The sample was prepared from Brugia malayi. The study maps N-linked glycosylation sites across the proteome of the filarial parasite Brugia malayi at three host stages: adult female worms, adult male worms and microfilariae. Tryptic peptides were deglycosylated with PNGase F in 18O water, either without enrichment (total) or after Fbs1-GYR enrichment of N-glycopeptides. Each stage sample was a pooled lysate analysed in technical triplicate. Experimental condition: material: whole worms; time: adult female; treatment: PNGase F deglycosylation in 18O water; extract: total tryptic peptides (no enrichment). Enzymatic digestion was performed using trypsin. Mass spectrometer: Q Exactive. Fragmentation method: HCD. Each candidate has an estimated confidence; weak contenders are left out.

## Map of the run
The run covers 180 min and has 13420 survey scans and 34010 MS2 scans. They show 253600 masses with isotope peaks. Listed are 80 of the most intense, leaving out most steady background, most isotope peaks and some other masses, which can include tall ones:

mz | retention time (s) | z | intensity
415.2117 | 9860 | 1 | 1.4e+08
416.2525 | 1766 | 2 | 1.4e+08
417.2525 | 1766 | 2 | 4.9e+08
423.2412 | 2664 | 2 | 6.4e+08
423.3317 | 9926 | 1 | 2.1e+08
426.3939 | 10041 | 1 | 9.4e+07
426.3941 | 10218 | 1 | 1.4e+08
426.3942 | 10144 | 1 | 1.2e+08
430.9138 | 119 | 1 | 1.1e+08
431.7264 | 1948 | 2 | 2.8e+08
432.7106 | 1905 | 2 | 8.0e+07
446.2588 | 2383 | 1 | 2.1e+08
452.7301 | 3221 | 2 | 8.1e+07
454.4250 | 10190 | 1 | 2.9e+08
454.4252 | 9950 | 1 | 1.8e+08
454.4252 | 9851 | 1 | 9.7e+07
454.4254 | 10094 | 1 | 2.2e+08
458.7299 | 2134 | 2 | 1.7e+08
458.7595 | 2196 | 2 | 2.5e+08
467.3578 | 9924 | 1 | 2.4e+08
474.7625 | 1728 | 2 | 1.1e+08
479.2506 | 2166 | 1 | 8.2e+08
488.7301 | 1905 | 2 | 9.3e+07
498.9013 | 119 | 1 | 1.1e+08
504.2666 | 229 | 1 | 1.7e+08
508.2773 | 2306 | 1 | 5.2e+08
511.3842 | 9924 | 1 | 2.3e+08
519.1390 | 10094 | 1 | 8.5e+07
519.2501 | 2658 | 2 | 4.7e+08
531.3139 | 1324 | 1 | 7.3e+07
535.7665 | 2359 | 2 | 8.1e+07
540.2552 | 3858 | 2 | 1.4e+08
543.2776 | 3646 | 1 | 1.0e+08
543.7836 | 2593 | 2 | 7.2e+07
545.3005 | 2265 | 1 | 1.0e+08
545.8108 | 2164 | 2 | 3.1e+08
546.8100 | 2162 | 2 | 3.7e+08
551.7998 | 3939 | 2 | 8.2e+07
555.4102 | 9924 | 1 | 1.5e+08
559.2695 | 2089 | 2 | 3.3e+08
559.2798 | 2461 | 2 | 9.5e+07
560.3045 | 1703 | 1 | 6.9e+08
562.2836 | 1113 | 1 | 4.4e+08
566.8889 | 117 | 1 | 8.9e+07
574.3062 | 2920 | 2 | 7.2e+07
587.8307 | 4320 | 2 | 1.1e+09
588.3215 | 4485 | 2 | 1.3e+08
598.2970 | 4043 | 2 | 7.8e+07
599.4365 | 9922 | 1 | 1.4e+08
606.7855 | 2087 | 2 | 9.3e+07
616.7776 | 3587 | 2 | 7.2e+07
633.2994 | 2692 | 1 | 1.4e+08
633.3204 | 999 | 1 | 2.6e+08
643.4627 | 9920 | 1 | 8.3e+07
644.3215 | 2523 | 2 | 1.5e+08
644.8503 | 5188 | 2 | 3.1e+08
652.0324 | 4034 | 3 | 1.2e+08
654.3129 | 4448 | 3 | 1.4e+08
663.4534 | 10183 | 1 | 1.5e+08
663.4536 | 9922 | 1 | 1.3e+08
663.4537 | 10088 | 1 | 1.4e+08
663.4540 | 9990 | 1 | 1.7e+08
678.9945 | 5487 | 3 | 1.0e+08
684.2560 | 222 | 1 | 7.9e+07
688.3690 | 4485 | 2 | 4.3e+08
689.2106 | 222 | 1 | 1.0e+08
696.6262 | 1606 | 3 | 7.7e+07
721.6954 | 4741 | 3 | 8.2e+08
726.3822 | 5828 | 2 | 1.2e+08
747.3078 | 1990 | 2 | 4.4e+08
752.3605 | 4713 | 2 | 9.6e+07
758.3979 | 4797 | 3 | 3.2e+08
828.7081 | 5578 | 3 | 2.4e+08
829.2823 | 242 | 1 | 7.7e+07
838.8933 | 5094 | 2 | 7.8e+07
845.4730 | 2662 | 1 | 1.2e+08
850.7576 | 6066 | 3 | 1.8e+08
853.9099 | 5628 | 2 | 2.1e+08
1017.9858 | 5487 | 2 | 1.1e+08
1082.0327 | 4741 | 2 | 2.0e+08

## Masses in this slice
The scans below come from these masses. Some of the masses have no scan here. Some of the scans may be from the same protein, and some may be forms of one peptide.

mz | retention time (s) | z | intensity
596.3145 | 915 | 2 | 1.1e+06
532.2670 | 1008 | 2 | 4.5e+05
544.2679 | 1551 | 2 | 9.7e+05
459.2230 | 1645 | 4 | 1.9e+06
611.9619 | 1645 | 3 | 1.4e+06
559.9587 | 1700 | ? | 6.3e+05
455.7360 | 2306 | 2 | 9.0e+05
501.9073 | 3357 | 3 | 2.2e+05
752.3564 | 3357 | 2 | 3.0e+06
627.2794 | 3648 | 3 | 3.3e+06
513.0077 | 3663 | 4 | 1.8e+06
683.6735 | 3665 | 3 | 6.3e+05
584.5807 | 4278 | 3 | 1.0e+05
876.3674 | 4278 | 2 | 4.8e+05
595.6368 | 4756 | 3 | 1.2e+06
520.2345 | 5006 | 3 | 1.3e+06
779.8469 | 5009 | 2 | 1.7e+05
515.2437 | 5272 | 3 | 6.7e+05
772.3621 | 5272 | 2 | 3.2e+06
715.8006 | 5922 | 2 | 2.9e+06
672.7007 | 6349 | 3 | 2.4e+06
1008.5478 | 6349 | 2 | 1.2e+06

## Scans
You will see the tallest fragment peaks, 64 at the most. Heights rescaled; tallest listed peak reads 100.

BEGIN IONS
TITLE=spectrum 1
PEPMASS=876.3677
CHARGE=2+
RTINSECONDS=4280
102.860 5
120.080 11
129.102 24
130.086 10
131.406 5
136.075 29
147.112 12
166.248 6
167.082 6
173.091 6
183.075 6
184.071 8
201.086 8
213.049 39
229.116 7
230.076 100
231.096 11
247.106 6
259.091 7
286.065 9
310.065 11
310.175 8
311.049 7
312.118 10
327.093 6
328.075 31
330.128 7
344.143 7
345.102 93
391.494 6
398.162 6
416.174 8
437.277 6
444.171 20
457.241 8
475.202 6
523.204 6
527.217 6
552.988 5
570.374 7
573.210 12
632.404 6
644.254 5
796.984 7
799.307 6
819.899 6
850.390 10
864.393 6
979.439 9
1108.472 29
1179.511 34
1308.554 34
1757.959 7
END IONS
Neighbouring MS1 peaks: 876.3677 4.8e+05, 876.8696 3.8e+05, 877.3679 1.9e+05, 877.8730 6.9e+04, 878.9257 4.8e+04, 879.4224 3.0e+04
Assigned peaks: 147.11 y1 | 310.18 y2 | 457.24 y3 | 850.39 y6 | 979.44 y7 | 1108.47 y8 | 1179.51 y9 | 1308.55 y10 | 230.08 b2 | 345.10 b3 | 444.17 b4 | 573.21 b5 | 644.25 b6 | 129.10 y1-18 | 130.09 y1-17 | 213.05 b2-17 | 327.09 b3-18 | 328.08 b3-17 | 416.17 a4 | 173.09 internal-EA-28 | 183.08 internal-EA-18 | 201.09 internal-EA | 229.12 internal-VE | 231.10 internal-TE | 259.09 internal-EE | 330.13 internal-DDV | 344.14 internal-DVE | 523.20 internal-EEYT | 120.08 F immonium | 136.08 Y immonium
Assignment: NDDVEAEEYTEFYK (prob. 0.99)

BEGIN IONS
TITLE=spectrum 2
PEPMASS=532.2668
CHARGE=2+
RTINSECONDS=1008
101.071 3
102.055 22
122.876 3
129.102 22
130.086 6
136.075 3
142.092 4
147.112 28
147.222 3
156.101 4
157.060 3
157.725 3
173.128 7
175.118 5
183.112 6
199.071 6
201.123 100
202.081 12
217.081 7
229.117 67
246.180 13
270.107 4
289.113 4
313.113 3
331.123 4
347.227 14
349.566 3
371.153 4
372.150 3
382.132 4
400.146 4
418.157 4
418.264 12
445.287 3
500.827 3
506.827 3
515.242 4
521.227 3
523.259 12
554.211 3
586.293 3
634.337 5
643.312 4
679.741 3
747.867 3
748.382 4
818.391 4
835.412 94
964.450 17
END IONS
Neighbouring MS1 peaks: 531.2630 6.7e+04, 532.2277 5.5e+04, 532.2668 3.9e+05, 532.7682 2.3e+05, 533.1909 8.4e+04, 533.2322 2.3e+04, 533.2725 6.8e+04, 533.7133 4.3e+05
Assigned peaks: 147.11 y1 | 246.18 y2 | 347.23 y3 | 418.26 y4 | 634.34 y6 | 748.38 y7 | 835.41 y8 | 964.45 y9 | 229.12 b2 | 129.10 y1-18 | 130.09 y1-17 | 818.39 y8-17 | 201.12 a2 | 523.26 precursor-18(2+) | 199.07 internal-ES-18 | 202.08 internal-SN | 217.08 internal-ES | 289.11 internal-SNS | 313.11 internal-ESN-18 | 331.12 internal-ESN | 418.16 internal-ESNS | 102.06 E immonium
Assignment: VESNSEATVK (prob. 0.99)

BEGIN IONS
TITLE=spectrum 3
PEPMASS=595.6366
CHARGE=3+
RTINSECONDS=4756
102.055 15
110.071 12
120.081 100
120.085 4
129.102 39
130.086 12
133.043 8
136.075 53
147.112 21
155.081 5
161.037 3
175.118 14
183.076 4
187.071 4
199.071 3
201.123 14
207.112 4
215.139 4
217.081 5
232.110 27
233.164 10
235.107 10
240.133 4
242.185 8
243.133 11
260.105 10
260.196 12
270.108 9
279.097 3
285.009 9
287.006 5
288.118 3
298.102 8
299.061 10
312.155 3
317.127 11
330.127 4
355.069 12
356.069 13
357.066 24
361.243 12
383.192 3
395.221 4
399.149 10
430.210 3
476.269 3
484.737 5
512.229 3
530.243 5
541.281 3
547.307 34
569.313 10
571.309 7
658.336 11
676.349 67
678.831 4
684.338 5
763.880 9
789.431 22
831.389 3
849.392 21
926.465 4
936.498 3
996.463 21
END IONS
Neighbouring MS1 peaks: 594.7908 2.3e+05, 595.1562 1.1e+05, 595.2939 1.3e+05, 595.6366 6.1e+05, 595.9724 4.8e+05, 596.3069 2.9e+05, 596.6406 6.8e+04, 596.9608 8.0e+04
Assigned peaks: 147.11 y1 | 260.20 y2 | 361.24 y3 | 476.27 y4 | 547.31 y5 | 676.35 y6 | 789.43 y7 | 395.22 y7(2+) | 936.50 y8 | 242.19 b2 | 571.31 b5 | 849.39 b7 | 996.46 b8 | 129.10 y1-18 | 130.09 y1-17 | 658.34 y6-18 | 831.39 b7-18 | 187.07 internal-AD | 199.07 internal-DT-18 | 207.11 internal-AY-28 | 215.14 internal-TL | 217.08 internal-DT | 235.11 internal-AY | 243.13 internal-LE | 270.11 internal-ADT-18 | 279.10 internal-YD | 288.12 internal-ADT | 330.13 internal-EEA | 102.06 E immonium | 120.08 F immonium | 136.08 Y immonium
Assignment: LKEEAYDFLEADTLK (prob. 0.99)

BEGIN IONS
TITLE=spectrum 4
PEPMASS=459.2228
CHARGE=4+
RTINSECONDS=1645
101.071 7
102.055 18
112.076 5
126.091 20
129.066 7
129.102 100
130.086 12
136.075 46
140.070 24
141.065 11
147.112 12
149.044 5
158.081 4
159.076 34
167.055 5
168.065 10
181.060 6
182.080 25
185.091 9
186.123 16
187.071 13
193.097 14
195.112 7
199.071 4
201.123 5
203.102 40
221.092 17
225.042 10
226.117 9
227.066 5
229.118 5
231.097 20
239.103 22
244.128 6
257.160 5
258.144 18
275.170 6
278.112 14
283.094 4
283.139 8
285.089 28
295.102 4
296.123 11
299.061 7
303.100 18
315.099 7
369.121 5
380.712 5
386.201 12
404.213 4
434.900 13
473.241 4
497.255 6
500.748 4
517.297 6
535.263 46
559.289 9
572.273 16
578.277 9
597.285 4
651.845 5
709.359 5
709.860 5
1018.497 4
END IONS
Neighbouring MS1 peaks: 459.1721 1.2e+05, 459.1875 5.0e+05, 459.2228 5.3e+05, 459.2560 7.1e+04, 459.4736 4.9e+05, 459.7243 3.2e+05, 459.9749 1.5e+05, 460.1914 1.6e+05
Assigned peaks: 147.11 y1 | 275.17 y2 | 404.21 y3 | 517.30 y4 | 380.71 y6(2+) | 1018.50 y8 | 559.29 y9(2+) | 651.85 y11(2+) | 434.90 y11(3+) | 709.36 y12(2+) | 473.24 y12(3+) | 535.26 y14(3+) | 578.28 y15(3+) | 231.10 b2 | 129.10 y1-18 | 130.09 y1-17 | 257.16 y2-18 | 258.14 y2-17 | 386.20 y3-18 | 500.75 y8-18(2+) | 203.10 a2 | 101.07 Q immonium | 102.06 E immonium | 709.86 y12(2+) 13C
Assignment: TEDADGKVEEDKIEQK (prob. 0.99)

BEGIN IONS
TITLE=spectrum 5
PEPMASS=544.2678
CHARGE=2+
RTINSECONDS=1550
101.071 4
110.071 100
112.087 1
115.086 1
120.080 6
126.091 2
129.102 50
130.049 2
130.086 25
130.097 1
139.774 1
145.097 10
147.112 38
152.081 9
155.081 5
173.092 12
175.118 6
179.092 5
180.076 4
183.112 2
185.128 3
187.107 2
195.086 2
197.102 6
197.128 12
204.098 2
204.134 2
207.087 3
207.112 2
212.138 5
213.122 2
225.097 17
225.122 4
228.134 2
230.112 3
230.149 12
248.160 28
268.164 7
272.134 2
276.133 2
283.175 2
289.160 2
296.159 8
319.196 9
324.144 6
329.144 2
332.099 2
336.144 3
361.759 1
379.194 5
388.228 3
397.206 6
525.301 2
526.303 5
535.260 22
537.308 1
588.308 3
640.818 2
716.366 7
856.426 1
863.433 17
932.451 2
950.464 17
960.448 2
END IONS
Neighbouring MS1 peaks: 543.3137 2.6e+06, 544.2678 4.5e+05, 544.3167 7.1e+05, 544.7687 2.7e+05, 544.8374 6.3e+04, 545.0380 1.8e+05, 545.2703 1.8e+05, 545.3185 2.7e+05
Assigned peaks: 175.12 y1 | 289.16 y2 | 388.23 y3 | 588.31 y5 | 716.37 y6 | 863.43 y7 | 950.46 y8 | 225.10 b2 | 272.13 y2-17 | 932.45 y8-18 | 207.09 b2-18 | 197.10 a2 | 535.26 precursor-18(2+) | 329.14 internal-QAE | 101.07 Q immonium | 110.07 H immonium | 112.09 R-17 immonium | 120.08 F immonium
Assignment: HSFQAEVNR (prob. 0.99)

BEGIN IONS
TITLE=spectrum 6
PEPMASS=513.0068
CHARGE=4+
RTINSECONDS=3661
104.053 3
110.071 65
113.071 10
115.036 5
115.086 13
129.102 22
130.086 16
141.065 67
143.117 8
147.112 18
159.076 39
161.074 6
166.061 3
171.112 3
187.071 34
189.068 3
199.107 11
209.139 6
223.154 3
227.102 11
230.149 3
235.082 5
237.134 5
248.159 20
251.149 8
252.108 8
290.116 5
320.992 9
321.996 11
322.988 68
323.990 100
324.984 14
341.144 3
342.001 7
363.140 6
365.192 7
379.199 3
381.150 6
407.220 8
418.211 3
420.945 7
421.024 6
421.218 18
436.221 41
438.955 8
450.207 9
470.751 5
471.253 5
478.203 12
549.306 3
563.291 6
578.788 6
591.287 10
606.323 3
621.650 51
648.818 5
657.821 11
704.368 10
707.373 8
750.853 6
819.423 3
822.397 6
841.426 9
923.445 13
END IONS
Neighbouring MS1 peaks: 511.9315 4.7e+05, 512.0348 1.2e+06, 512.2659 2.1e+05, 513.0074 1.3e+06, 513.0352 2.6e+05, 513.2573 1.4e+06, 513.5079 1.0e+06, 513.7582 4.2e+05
Assigned peaks: 147.11 y1 | 248.16 y2 | 379.20 y3 | 436.22 y4 | 549.31 y5 | 606.32 y6 | 707.37 y7 | 822.40 y8 | 923.45 y9 | 621.65 y17(3+) | 187.07 b2 | 750.85 b14(2+) | 129.10 y1-18 | 130.09 y1-17 | 230.15 y2-18 | 418.21 y4-18 | 159.08 a2 | 290.12 internal-GMT | 341.14 internal-PEN | 363.14 internal-ENH-18 | 365.19 internal-NHI | 381.15 internal-ENH | 478.20 internal-PENH | 591.29 internal-PENHI | 704.37 internal-PENHIL | 104.05 M immonium | 110.07 H immonium
Assignment: ADPENHILHVTDTGIGMTK (prob. 0.99)

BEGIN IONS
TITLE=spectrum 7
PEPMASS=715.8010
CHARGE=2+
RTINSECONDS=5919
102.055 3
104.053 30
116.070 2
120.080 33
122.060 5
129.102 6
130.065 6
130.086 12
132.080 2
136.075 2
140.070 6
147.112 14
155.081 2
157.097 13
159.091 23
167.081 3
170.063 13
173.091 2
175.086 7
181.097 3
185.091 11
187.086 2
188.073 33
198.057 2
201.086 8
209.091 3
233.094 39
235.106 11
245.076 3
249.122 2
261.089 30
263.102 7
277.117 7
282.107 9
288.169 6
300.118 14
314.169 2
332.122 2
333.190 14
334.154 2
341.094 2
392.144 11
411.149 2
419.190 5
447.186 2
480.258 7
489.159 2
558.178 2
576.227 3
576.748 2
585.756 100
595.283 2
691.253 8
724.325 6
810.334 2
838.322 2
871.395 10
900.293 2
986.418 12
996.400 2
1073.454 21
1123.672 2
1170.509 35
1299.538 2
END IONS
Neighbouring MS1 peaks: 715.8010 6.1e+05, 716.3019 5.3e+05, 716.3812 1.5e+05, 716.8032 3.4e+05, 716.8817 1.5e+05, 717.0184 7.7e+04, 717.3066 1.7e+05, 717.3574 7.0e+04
Assigned peaks: 147.11 y1 | 333.19 y2 | 480.26 y3 | 595.28 y4 | 724.33 y5 | 871.40 y6 | 986.42 y7 | 1073.45 y8 | 1170.51 y9 | 585.76 y9(2+) | 1299.54 y10 | 261.09 b2 | 129.10 y1-18 | 130.09 y1-17 | 576.75 y9-18(2+) | 233.09 a2 | 157.10 internal-PS-28 | 167.08 internal-PS-18 | 185.09 internal-PS | 235.11 internal-DF-28 | 245.08 internal-ED | 249.12 internal-FE-28 | 263.10 internal-DF | 277.12 internal-FE | 282.11 internal-PSD-18 | 300.12 internal-PSD | 334.15 internal-FW | 392.14 internal-DFE | 447.19 internal-PSDF | 576.23 internal-PSDFE | 691.25 internal-PSDFED | 102.06 E immonium | 104.05 M immonium | 120.08 F immonium | 159.09 W immonium
Assignment: MEPSDFEDFWK (prob. 0.99)

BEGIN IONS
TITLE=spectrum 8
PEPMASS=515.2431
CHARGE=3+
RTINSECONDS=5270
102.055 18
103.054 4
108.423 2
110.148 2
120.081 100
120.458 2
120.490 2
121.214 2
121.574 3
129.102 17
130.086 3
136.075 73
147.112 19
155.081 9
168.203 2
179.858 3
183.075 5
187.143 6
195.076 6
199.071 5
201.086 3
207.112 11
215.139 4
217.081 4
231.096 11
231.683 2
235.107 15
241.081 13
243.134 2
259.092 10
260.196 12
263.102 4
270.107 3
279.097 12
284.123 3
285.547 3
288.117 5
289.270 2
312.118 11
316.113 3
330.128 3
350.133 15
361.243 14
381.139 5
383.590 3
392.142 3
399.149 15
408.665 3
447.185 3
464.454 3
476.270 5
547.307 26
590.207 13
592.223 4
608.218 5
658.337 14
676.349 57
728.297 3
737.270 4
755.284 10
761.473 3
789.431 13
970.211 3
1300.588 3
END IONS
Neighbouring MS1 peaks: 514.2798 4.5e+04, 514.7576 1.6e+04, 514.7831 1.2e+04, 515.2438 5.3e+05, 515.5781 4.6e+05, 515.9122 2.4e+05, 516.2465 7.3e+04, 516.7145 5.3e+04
Against scan 3, the neutral mass is about 241.18 Da lighter. Shared peaks include scan 3's y1, y2, y3, y4, y5, y6 and y7. Moved by the same mass: that scan's b5 to 330.13 (b3 here), b7 to 608.22 (b5 here), b8 to 755.28 (b6 here).
Assigned peaks: 147.11 y1 | 260.20 y2 | 361.24 y3 | 476.27 y4 | 547.31 y5 | 676.35 y6 | 789.43 y7 | 259.09 b2 | 330.13 b3 | 608.22 b5 | 755.28 b6 | 129.10 y1-18 | 130.09 y1-17 | 658.34 y6-18 | 241.08 b2-18 | 312.12 b3-18 | 590.21 b5-18 | 737.27 b6-18 | 102.06 a1 | 231.10 a2 | 183.08 internal-EA-18 | 187.14 internal-TL-28 | 199.07 internal-DT-18 | 201.09 internal-EA | 207.11 internal-AY-28 | 215.14 internal-TL | 217.08 internal-DT | 235.11 internal-AY | 243.13 internal-LE | 263.10 internal-DF | 270.11 internal-ADT-18 | 279.10 internal-YD | 288.12 internal-ADT | 316.11 internal-EAD | 350.13 internal-AYD | 120.08 F immonium | 136.08 Y immonium
Assignment: EEAYDFLEADTLK (prob. 0.99)

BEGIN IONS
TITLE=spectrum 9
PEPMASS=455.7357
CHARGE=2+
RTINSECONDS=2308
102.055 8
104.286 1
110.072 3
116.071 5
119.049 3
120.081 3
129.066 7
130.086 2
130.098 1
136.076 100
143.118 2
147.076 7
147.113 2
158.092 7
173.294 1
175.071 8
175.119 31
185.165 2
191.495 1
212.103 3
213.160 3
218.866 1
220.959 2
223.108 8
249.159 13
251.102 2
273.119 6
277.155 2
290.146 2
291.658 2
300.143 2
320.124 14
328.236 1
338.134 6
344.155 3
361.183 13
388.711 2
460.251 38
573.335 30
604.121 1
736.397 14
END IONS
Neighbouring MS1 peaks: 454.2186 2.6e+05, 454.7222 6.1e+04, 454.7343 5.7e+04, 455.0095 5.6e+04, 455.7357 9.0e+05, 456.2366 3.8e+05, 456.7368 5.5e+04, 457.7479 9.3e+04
Assigned peaks: 175.12 y1 | 290.15 y2 | 361.18 y3 | 460.25 y4 | 573.34 y5 | 736.40 y6 | 175.07 b2 | 338.13 b3 | 158.09 y1-17 | 273.12 y2-17 | 344.16 y3-17 | 320.12 b3-18 | 147.08 a2 | 185.17 internal-LV-28 | 213.16 internal-LV | 223.11 internal-SY-28 | 249.16 internal-YL-28 | 251.10 internal-SY | 277.16 internal-YL | 136.08 Y immonium
Assignment: SSYLVADR (prob. 0.99)

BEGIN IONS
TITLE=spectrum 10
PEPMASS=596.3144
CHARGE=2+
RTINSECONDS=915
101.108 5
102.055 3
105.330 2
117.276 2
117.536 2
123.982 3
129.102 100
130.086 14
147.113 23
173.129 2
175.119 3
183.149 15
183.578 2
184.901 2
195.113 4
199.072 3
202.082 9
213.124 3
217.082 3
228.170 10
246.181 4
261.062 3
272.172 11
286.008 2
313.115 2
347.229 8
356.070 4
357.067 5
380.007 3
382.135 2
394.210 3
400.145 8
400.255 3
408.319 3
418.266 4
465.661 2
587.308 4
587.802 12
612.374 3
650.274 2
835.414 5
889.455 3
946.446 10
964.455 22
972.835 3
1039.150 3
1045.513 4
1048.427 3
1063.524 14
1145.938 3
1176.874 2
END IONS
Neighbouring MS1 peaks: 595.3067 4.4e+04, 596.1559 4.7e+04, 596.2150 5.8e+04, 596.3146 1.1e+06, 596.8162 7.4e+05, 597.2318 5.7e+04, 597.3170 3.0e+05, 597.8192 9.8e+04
Against scan 2, the neutral mass is about 128.10 Da heavier. Shared peaks include that scan's y1, y2, y3, y4, y8 and y9.
Assigned peaks: 147.11 y1 | 246.18 y2 | 347.23 y3 | 418.27 y4 | 835.41 y8 | 964.46 y9 | 1063.52 y10 | 228.17 b2 | 946.45 b9 | 1045.51 b10 | 129.10 y1-18 | 130.09 y1-17 | 400.26 y4-18 | 101.11 a1 | 587.31 precursor-18(2+) | 587.80 precursor-17(2+) | 102.06 E immonium
Assignment: KVESNSEATVK (prob. 0.99)

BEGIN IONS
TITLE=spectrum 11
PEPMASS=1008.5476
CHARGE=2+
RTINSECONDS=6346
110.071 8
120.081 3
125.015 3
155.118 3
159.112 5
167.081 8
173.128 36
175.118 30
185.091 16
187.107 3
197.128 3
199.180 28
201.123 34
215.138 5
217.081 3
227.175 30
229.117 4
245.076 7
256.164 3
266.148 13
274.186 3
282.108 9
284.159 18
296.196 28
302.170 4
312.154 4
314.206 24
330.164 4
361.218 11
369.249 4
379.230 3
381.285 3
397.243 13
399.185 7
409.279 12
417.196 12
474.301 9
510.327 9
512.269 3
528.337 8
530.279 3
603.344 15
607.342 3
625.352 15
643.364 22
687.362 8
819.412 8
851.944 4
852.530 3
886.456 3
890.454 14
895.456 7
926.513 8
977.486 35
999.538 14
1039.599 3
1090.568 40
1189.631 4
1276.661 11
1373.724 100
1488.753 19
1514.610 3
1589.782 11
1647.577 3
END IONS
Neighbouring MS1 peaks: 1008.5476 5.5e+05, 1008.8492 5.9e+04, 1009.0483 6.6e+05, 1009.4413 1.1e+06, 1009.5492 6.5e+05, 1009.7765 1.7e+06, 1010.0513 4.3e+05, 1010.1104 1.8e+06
Assigned peaks: 175.12 y1 | 274.19 y2 | 361.22 y3 | 474.30 y4 | 603.34 y5 | 819.41 y7 | 890.45 y8 | 977.49 y9 | 1090.57 y10 | 1189.63 y11 | 1276.66 y12 | 1373.72 y13 | 687.36 y13(2+) | 1488.75 y14 | 1589.78 y15 | 851.94 y16(2+) | 895.46 y17(2+) | 227.18 b2 | 314.21 b3 | 528.34 b5 | 643.36 b6 | 926.51 b9 | 1039.60 b10 | 886.46 y17-18(2+) | 296.20 b3-18 | 409.28 b4-18 | 510.33 b5-18 | 625.35 b6-18 | 199.18 a2 | 999.54 precursor-18(2+) | 159.11 internal-SV-28 | 167.08 internal-PS-18 | 173.13 internal-LS-28 | 185.09 internal-PS | 187.11 internal-SV | 197.13 internal-LT-18 | 201.12 internal-LS | 215.14 internal-LT | 217.08 internal-TD | 245.08 internal-DE | 266.15 internal-PSV-18 | 284.16 internal-PSV | 302.17 internal-SLT | 312.15 internal-LTD-18 | 330.16 internal-LTD | 397.24 internal-PSVL | 399.19 internal-DPSV | 417.20 internal-SLTD
Assignment: LLSLTDPSVLSATDELSVR (prob. 0.99)

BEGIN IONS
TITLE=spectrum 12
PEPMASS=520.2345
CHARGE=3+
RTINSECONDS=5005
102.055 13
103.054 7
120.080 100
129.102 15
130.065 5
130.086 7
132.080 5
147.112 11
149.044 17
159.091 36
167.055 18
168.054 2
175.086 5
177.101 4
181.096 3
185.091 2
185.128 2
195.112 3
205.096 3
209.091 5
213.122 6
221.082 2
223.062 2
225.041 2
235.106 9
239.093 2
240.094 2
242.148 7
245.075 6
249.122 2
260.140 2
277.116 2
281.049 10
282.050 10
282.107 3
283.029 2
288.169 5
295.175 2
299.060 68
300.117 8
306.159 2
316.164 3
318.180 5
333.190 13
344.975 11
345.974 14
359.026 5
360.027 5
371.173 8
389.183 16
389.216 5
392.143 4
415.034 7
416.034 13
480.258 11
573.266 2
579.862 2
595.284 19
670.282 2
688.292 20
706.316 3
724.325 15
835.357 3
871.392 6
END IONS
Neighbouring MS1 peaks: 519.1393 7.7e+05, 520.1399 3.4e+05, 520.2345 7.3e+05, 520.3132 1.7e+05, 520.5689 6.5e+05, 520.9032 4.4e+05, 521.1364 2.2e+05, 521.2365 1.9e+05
Relative to scan 7, the neutral mass is about 128.09 Da heavier. The peaks in common include that scan's y1, y2, y3, y4, y5 and y6. Shifted by that mass: scan 7's b2 to 389.18 (b3 here).
Assigned peaks: 147.11 y1 | 333.19 y2 | 480.26 y3 | 595.28 y4 | 724.33 y5 | 871.39 y6 | 260.14 b2 | 389.18 b3 | 573.27 b5 | 688.29 b6 | 835.36 b7 | 129.10 y1-18 | 130.09 y1-17 | 316.16 y2-17 | 706.32 y5-18 | 371.17 b3-18 | 235.11 b4-17(2+) | 670.28 b6-18 | 185.09 internal-PS | 245.08 internal-ED | 249.12 internal-FE-28 | 277.12 internal-FE | 282.11 internal-PSD-18 | 300.12 internal-PSD | 392.14 internal-DFE | 102.06 E immonium | 120.08 F immonium | 159.09 W immonium
Assignment: KMEPSDFEDFWK (prob. 0.99)

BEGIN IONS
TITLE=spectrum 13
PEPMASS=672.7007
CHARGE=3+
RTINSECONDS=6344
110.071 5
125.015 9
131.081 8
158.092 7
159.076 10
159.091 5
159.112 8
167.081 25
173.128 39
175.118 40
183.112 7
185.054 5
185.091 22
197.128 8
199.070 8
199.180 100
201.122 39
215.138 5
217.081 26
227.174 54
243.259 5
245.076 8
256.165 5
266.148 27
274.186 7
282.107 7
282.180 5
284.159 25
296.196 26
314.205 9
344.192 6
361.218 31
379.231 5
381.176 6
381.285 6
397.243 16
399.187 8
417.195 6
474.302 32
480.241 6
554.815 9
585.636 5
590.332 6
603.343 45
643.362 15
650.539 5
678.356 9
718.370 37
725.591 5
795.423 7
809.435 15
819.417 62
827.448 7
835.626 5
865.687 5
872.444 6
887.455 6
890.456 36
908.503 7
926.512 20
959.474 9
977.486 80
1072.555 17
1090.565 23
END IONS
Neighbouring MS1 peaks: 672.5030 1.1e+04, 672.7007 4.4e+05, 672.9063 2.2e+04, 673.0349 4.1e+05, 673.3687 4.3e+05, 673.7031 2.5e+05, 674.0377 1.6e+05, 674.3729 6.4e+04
Same neutral mass as scan 11, at another charge and at about the same time. The peaks in common include scan 11's y2, y3, y4, y5, y7, y8, y9 and y10.
Assigned peaks: 175.12 y1 | 274.19 y2 | 361.22 y3 | 474.30 y4 | 603.34 y5 | 718.37 y6 | 819.42 y7 | 890.46 y8 | 977.49 y9 | 1090.57 y10 | 227.17 b2 | 314.21 b3 | 643.36 b6 | 827.45 b8 | 926.51 b9 | 158.09 y1-17 | 344.19 y3-17 | 872.44 y8-18 | 959.47 y9-18 | 480.24 y9-18(2+) | 1072.56 y10-18 | 678.36 y13-18(2+) | 296.20 b3-18 | 809.44 b8-18 | 908.50 b9-18 | 199.18 a2 | 131.08 internal-SA-28 | 159.08 internal-SA | 167.08 internal-PS-18 | 173.13 internal-LS-28 | 183.11 internal-LS-18 | 185.09 internal-PS | 197.13 internal-LT-18 | 199.07 internal-TD-18 | 201.12 internal-LS | 215.14 internal-LT | 217.08 internal-TD | 245.08 internal-DE | 266.15 internal-PSV-18 | 284.16 internal-PSV | 397.24 internal-PSVL | 399.19 internal-DPSV | 417.20 internal-SLTD
Assignment: LLSLTDPSVLSATDELSVR (prob. 0.99)

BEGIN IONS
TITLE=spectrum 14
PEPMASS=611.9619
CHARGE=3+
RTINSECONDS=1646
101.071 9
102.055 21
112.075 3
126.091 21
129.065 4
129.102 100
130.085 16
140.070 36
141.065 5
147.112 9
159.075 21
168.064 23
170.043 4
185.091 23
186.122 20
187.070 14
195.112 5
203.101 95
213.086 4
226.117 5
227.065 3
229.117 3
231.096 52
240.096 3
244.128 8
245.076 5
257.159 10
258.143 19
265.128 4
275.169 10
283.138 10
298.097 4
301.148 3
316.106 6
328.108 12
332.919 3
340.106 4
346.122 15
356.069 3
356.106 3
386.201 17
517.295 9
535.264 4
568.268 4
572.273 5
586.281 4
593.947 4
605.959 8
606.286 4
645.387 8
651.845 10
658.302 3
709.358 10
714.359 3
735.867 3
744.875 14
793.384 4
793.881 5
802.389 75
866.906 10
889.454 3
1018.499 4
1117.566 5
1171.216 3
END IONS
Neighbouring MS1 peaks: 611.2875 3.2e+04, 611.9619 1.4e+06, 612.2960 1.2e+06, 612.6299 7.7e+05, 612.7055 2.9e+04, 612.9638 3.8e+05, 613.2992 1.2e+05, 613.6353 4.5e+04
The same neutral mass as scan 4, in a different charge state and at about the same time. The peaks in common include that scan's b2, y1, y2, y4, y8, y11(2+), y12(2+) and y14(3+).
Assigned peaks: 147.11 y1 | 275.17 y2 | 517.30 y4 | 645.39 y5 | 889.45 y7 | 1018.50 y8 | 1117.57 y9 | 651.85 y11(2+) | 709.36 y12(2+) | 744.88 y13(2+) | 802.39 y14(2+) | 535.26 y14(3+) | 866.91 y15(2+) | 231.10 b2 | 346.12 b3 | 129.10 y1-18 | 130.09 y1-17 | 257.16 y2-18 | 258.14 y2-17 | 386.20 y3-18 | 735.87 y13-18(2+) | 793.38 y14-18(2+) | 793.88 y14-17(2+) | 213.09 b2-18 | 203.10 a2 | 605.96 precursor-18(3+) | 606.29 precursor-17(3+) | 159.08 internal-DA-28 | 186.12 internal-GK | 187.07 internal-DA | 227.07 internal-ED-18 | 229.12 internal-VE | 244.13 internal-DK | 245.08 internal-ED | 301.15 internal-DGK | 101.07 Q immonium | 102.06 E immonium
Assignment: TEDADGKVEEDKIEQK (prob. 0.99)

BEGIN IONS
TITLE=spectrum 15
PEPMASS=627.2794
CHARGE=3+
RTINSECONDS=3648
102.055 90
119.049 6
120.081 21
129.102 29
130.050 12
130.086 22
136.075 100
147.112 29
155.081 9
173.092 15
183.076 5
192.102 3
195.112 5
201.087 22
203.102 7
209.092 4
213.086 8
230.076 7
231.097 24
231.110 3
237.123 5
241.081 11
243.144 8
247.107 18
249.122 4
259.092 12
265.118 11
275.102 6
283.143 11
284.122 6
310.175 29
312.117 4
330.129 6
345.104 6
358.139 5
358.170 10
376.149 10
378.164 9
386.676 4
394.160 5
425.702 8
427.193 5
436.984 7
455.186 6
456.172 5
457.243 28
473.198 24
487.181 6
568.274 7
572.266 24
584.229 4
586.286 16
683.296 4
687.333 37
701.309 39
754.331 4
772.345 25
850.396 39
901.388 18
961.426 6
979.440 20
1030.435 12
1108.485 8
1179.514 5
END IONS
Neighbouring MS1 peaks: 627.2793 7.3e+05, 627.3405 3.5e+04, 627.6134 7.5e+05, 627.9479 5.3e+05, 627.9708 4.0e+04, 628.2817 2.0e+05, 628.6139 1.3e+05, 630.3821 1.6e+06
Against scan 1, this peptide measures about 128.10 Da heavier. The peaks in common include that scan's y1, y2, y3, y6, y7, y8 and y9. Shifted by that mass: that scan's b2 to 358.17 (b3 here), b3 to 473.20 (b4 here), b4 to 572.27 (b5 here), b5 to 701.31 (b6 here), b6 to 772.35 (b7 here).
Assigned peaks: 147.11 y1 | 310.18 y2 | 457.24 y3 | 586.29 y4 | 687.33 y5 | 850.40 y6 | 425.70 y6(2+) | 979.44 y7 | 1108.49 y8 | 1179.51 y9 | 243.14 b2 | 358.17 b3 | 473.20 b4 | 572.27 b5 | 701.31 b6 | 772.35 b7 | 386.68 b7(2+) | 901.39 b8 | 1030.44 b9 | 129.10 y1-18 | 130.09 y1-17 | 568.27 y4-18 | 961.43 y7-18 | 455.19 b4-18 | 456.17 b4-17 | 683.30 b6-18 | 754.33 b7-18 | 378.16 b7-17(2+) | 173.09 internal-EA-28 | 183.08 internal-EA-18 | 201.09 internal-EA | 203.10 internal-TE-28 | 213.09 internal-TE-18 | 230.08 internal-ND | 231.10 internal-TE | 237.12 internal-YT-28 | 241.08 internal-EE-18 | 247.11 internal-YT-18 | 259.09 internal-EE | 265.12 internal-YT | 330.13 internal-DDV | 345.10 internal-NDD | 376.15 internal-EYT-18 | 394.16 internal-EYT | 102.06 E immonium | 120.08 F immonium | 136.08 Y immonium
Assignment: KNDDVEAEEYTEFYK (prob. 0.99)

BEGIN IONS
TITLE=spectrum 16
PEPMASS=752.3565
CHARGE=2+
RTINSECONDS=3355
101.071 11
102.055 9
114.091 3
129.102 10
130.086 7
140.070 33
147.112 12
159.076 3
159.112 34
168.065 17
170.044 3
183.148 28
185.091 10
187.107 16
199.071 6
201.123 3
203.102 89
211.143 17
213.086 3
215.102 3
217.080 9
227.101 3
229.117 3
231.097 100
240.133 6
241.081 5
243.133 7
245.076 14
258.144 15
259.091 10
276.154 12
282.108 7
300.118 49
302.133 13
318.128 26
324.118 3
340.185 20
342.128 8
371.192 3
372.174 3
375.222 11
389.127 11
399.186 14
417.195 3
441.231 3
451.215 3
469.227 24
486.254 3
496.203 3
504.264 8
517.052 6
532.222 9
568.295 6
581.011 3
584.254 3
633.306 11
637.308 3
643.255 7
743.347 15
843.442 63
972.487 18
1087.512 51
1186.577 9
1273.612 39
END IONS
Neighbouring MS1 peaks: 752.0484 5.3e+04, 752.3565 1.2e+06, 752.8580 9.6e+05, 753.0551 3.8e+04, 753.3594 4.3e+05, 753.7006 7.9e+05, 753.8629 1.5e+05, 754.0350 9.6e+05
Assigned peaks: 147.11 y1 | 276.15 y2 | 375.22 y3 | 504.26 y4 | 633.31 y5 | 843.44 y7 | 972.49 y8 | 1087.51 y9 | 1186.58 y10 | 1273.61 y11 | 637.31 y11(2+) | 231.10 b2 | 318.13 b3 | 417.20 b4 | 532.22 b5 | 129.10 y1-18 | 130.09 y1-17 | 258.14 y2-18 | 486.25 y4-18 | 213.09 b2-18 | 300.12 b3-18 | 399.19 b4-18 | 643.26 b6-18 | 203.10 a2 | 743.35 precursor-18(2+) | 159.11 internal-SV-28 | 183.15 internal-PI-28 | 187.11 internal-SV | 199.07 internal-ES-18 | 201.12 internal-EV-28 | 211.14 internal-PI | 215.10 internal-VD | 217.08 internal-ES | 227.10 internal-EP | 229.12 internal-EV | 241.08 internal-EE-18 | 243.13 internal-IE | 245.08 internal-DE | 259.09 internal-EE | 302.13 internal-SVD | 324.12 internal-DEP-18 | 340.19 internal-EPI | 342.13 internal-DEP | 372.17 internal-IEE | 469.23 internal-EPIE | 568.30 internal-PIEEV | 102.06 E immonium
Assignment: TESVDEPIEEVEK (prob. 0.99)

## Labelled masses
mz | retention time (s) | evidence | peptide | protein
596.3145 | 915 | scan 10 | KVESNSEATVK | bma-enpl-1
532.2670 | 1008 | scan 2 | VESNSEATVK | bma-enpl-1
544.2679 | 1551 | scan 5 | HSFQAEVNR | bma-enpl-1
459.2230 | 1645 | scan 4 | TEDADGKVEEDKIEQK | bma-enpl-1
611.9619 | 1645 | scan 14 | TEDADGKVEEDKIEQK | bma-enpl-1
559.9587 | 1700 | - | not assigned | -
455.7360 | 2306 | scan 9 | SSYLVADR | bma-enpl-1
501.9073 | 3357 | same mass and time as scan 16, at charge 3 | TESVDEPIEEVEK | bma-enpl-1
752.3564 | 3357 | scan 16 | TESVDEPIEEVEK | bma-enpl-1
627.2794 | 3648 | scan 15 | KNDDVEAEEYTEFYK | bma-enpl-1
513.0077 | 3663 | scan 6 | ADPENHILHVTDTGIGMTK | bma-enpl-1
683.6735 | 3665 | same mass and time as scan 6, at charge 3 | ADPENHILHVTDTGIGMTK | bma-enpl-1
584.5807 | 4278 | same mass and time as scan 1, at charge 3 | NDDVEAEEYTEFYK | bma-enpl-1
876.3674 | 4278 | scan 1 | NDDVEAEEYTEFYK | bma-enpl-1
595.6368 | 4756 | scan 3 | LKEEAYDFLEADTLK | bma-enpl-1
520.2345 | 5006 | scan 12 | KMEPSDFEDFWK | bma-enpl-1
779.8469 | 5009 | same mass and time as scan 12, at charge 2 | KMEPSDFEDFWK | bma-enpl-1
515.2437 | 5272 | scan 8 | EEAYDFLEADTLK | bma-enpl-1
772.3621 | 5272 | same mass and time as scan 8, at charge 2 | EEAYDFLEADTLK | bma-enpl-1
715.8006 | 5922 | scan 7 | MEPSDFEDFWK | bma-enpl-1
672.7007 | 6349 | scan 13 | LLSLTDPSVLSATDELSVR | bma-enpl-1
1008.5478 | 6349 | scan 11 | LLSLTDPSVLSATDELSVR | bma-enpl-1

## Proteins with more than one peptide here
- Scans 1, 2, 3, 4, 5, 6, 7, 8, 9, 10, 11, 12, 13, 14, 15 and 16: 14 peptides of BMA-ENPL-1, isoform b (bma-enpl-1, A0A1P6C609). These scans cover residues 30-40, 84-92, 125-143, 146-164, 209-216, 259-273, 294-306, 312-327, 351-365 and 478-489 of its 789 residues.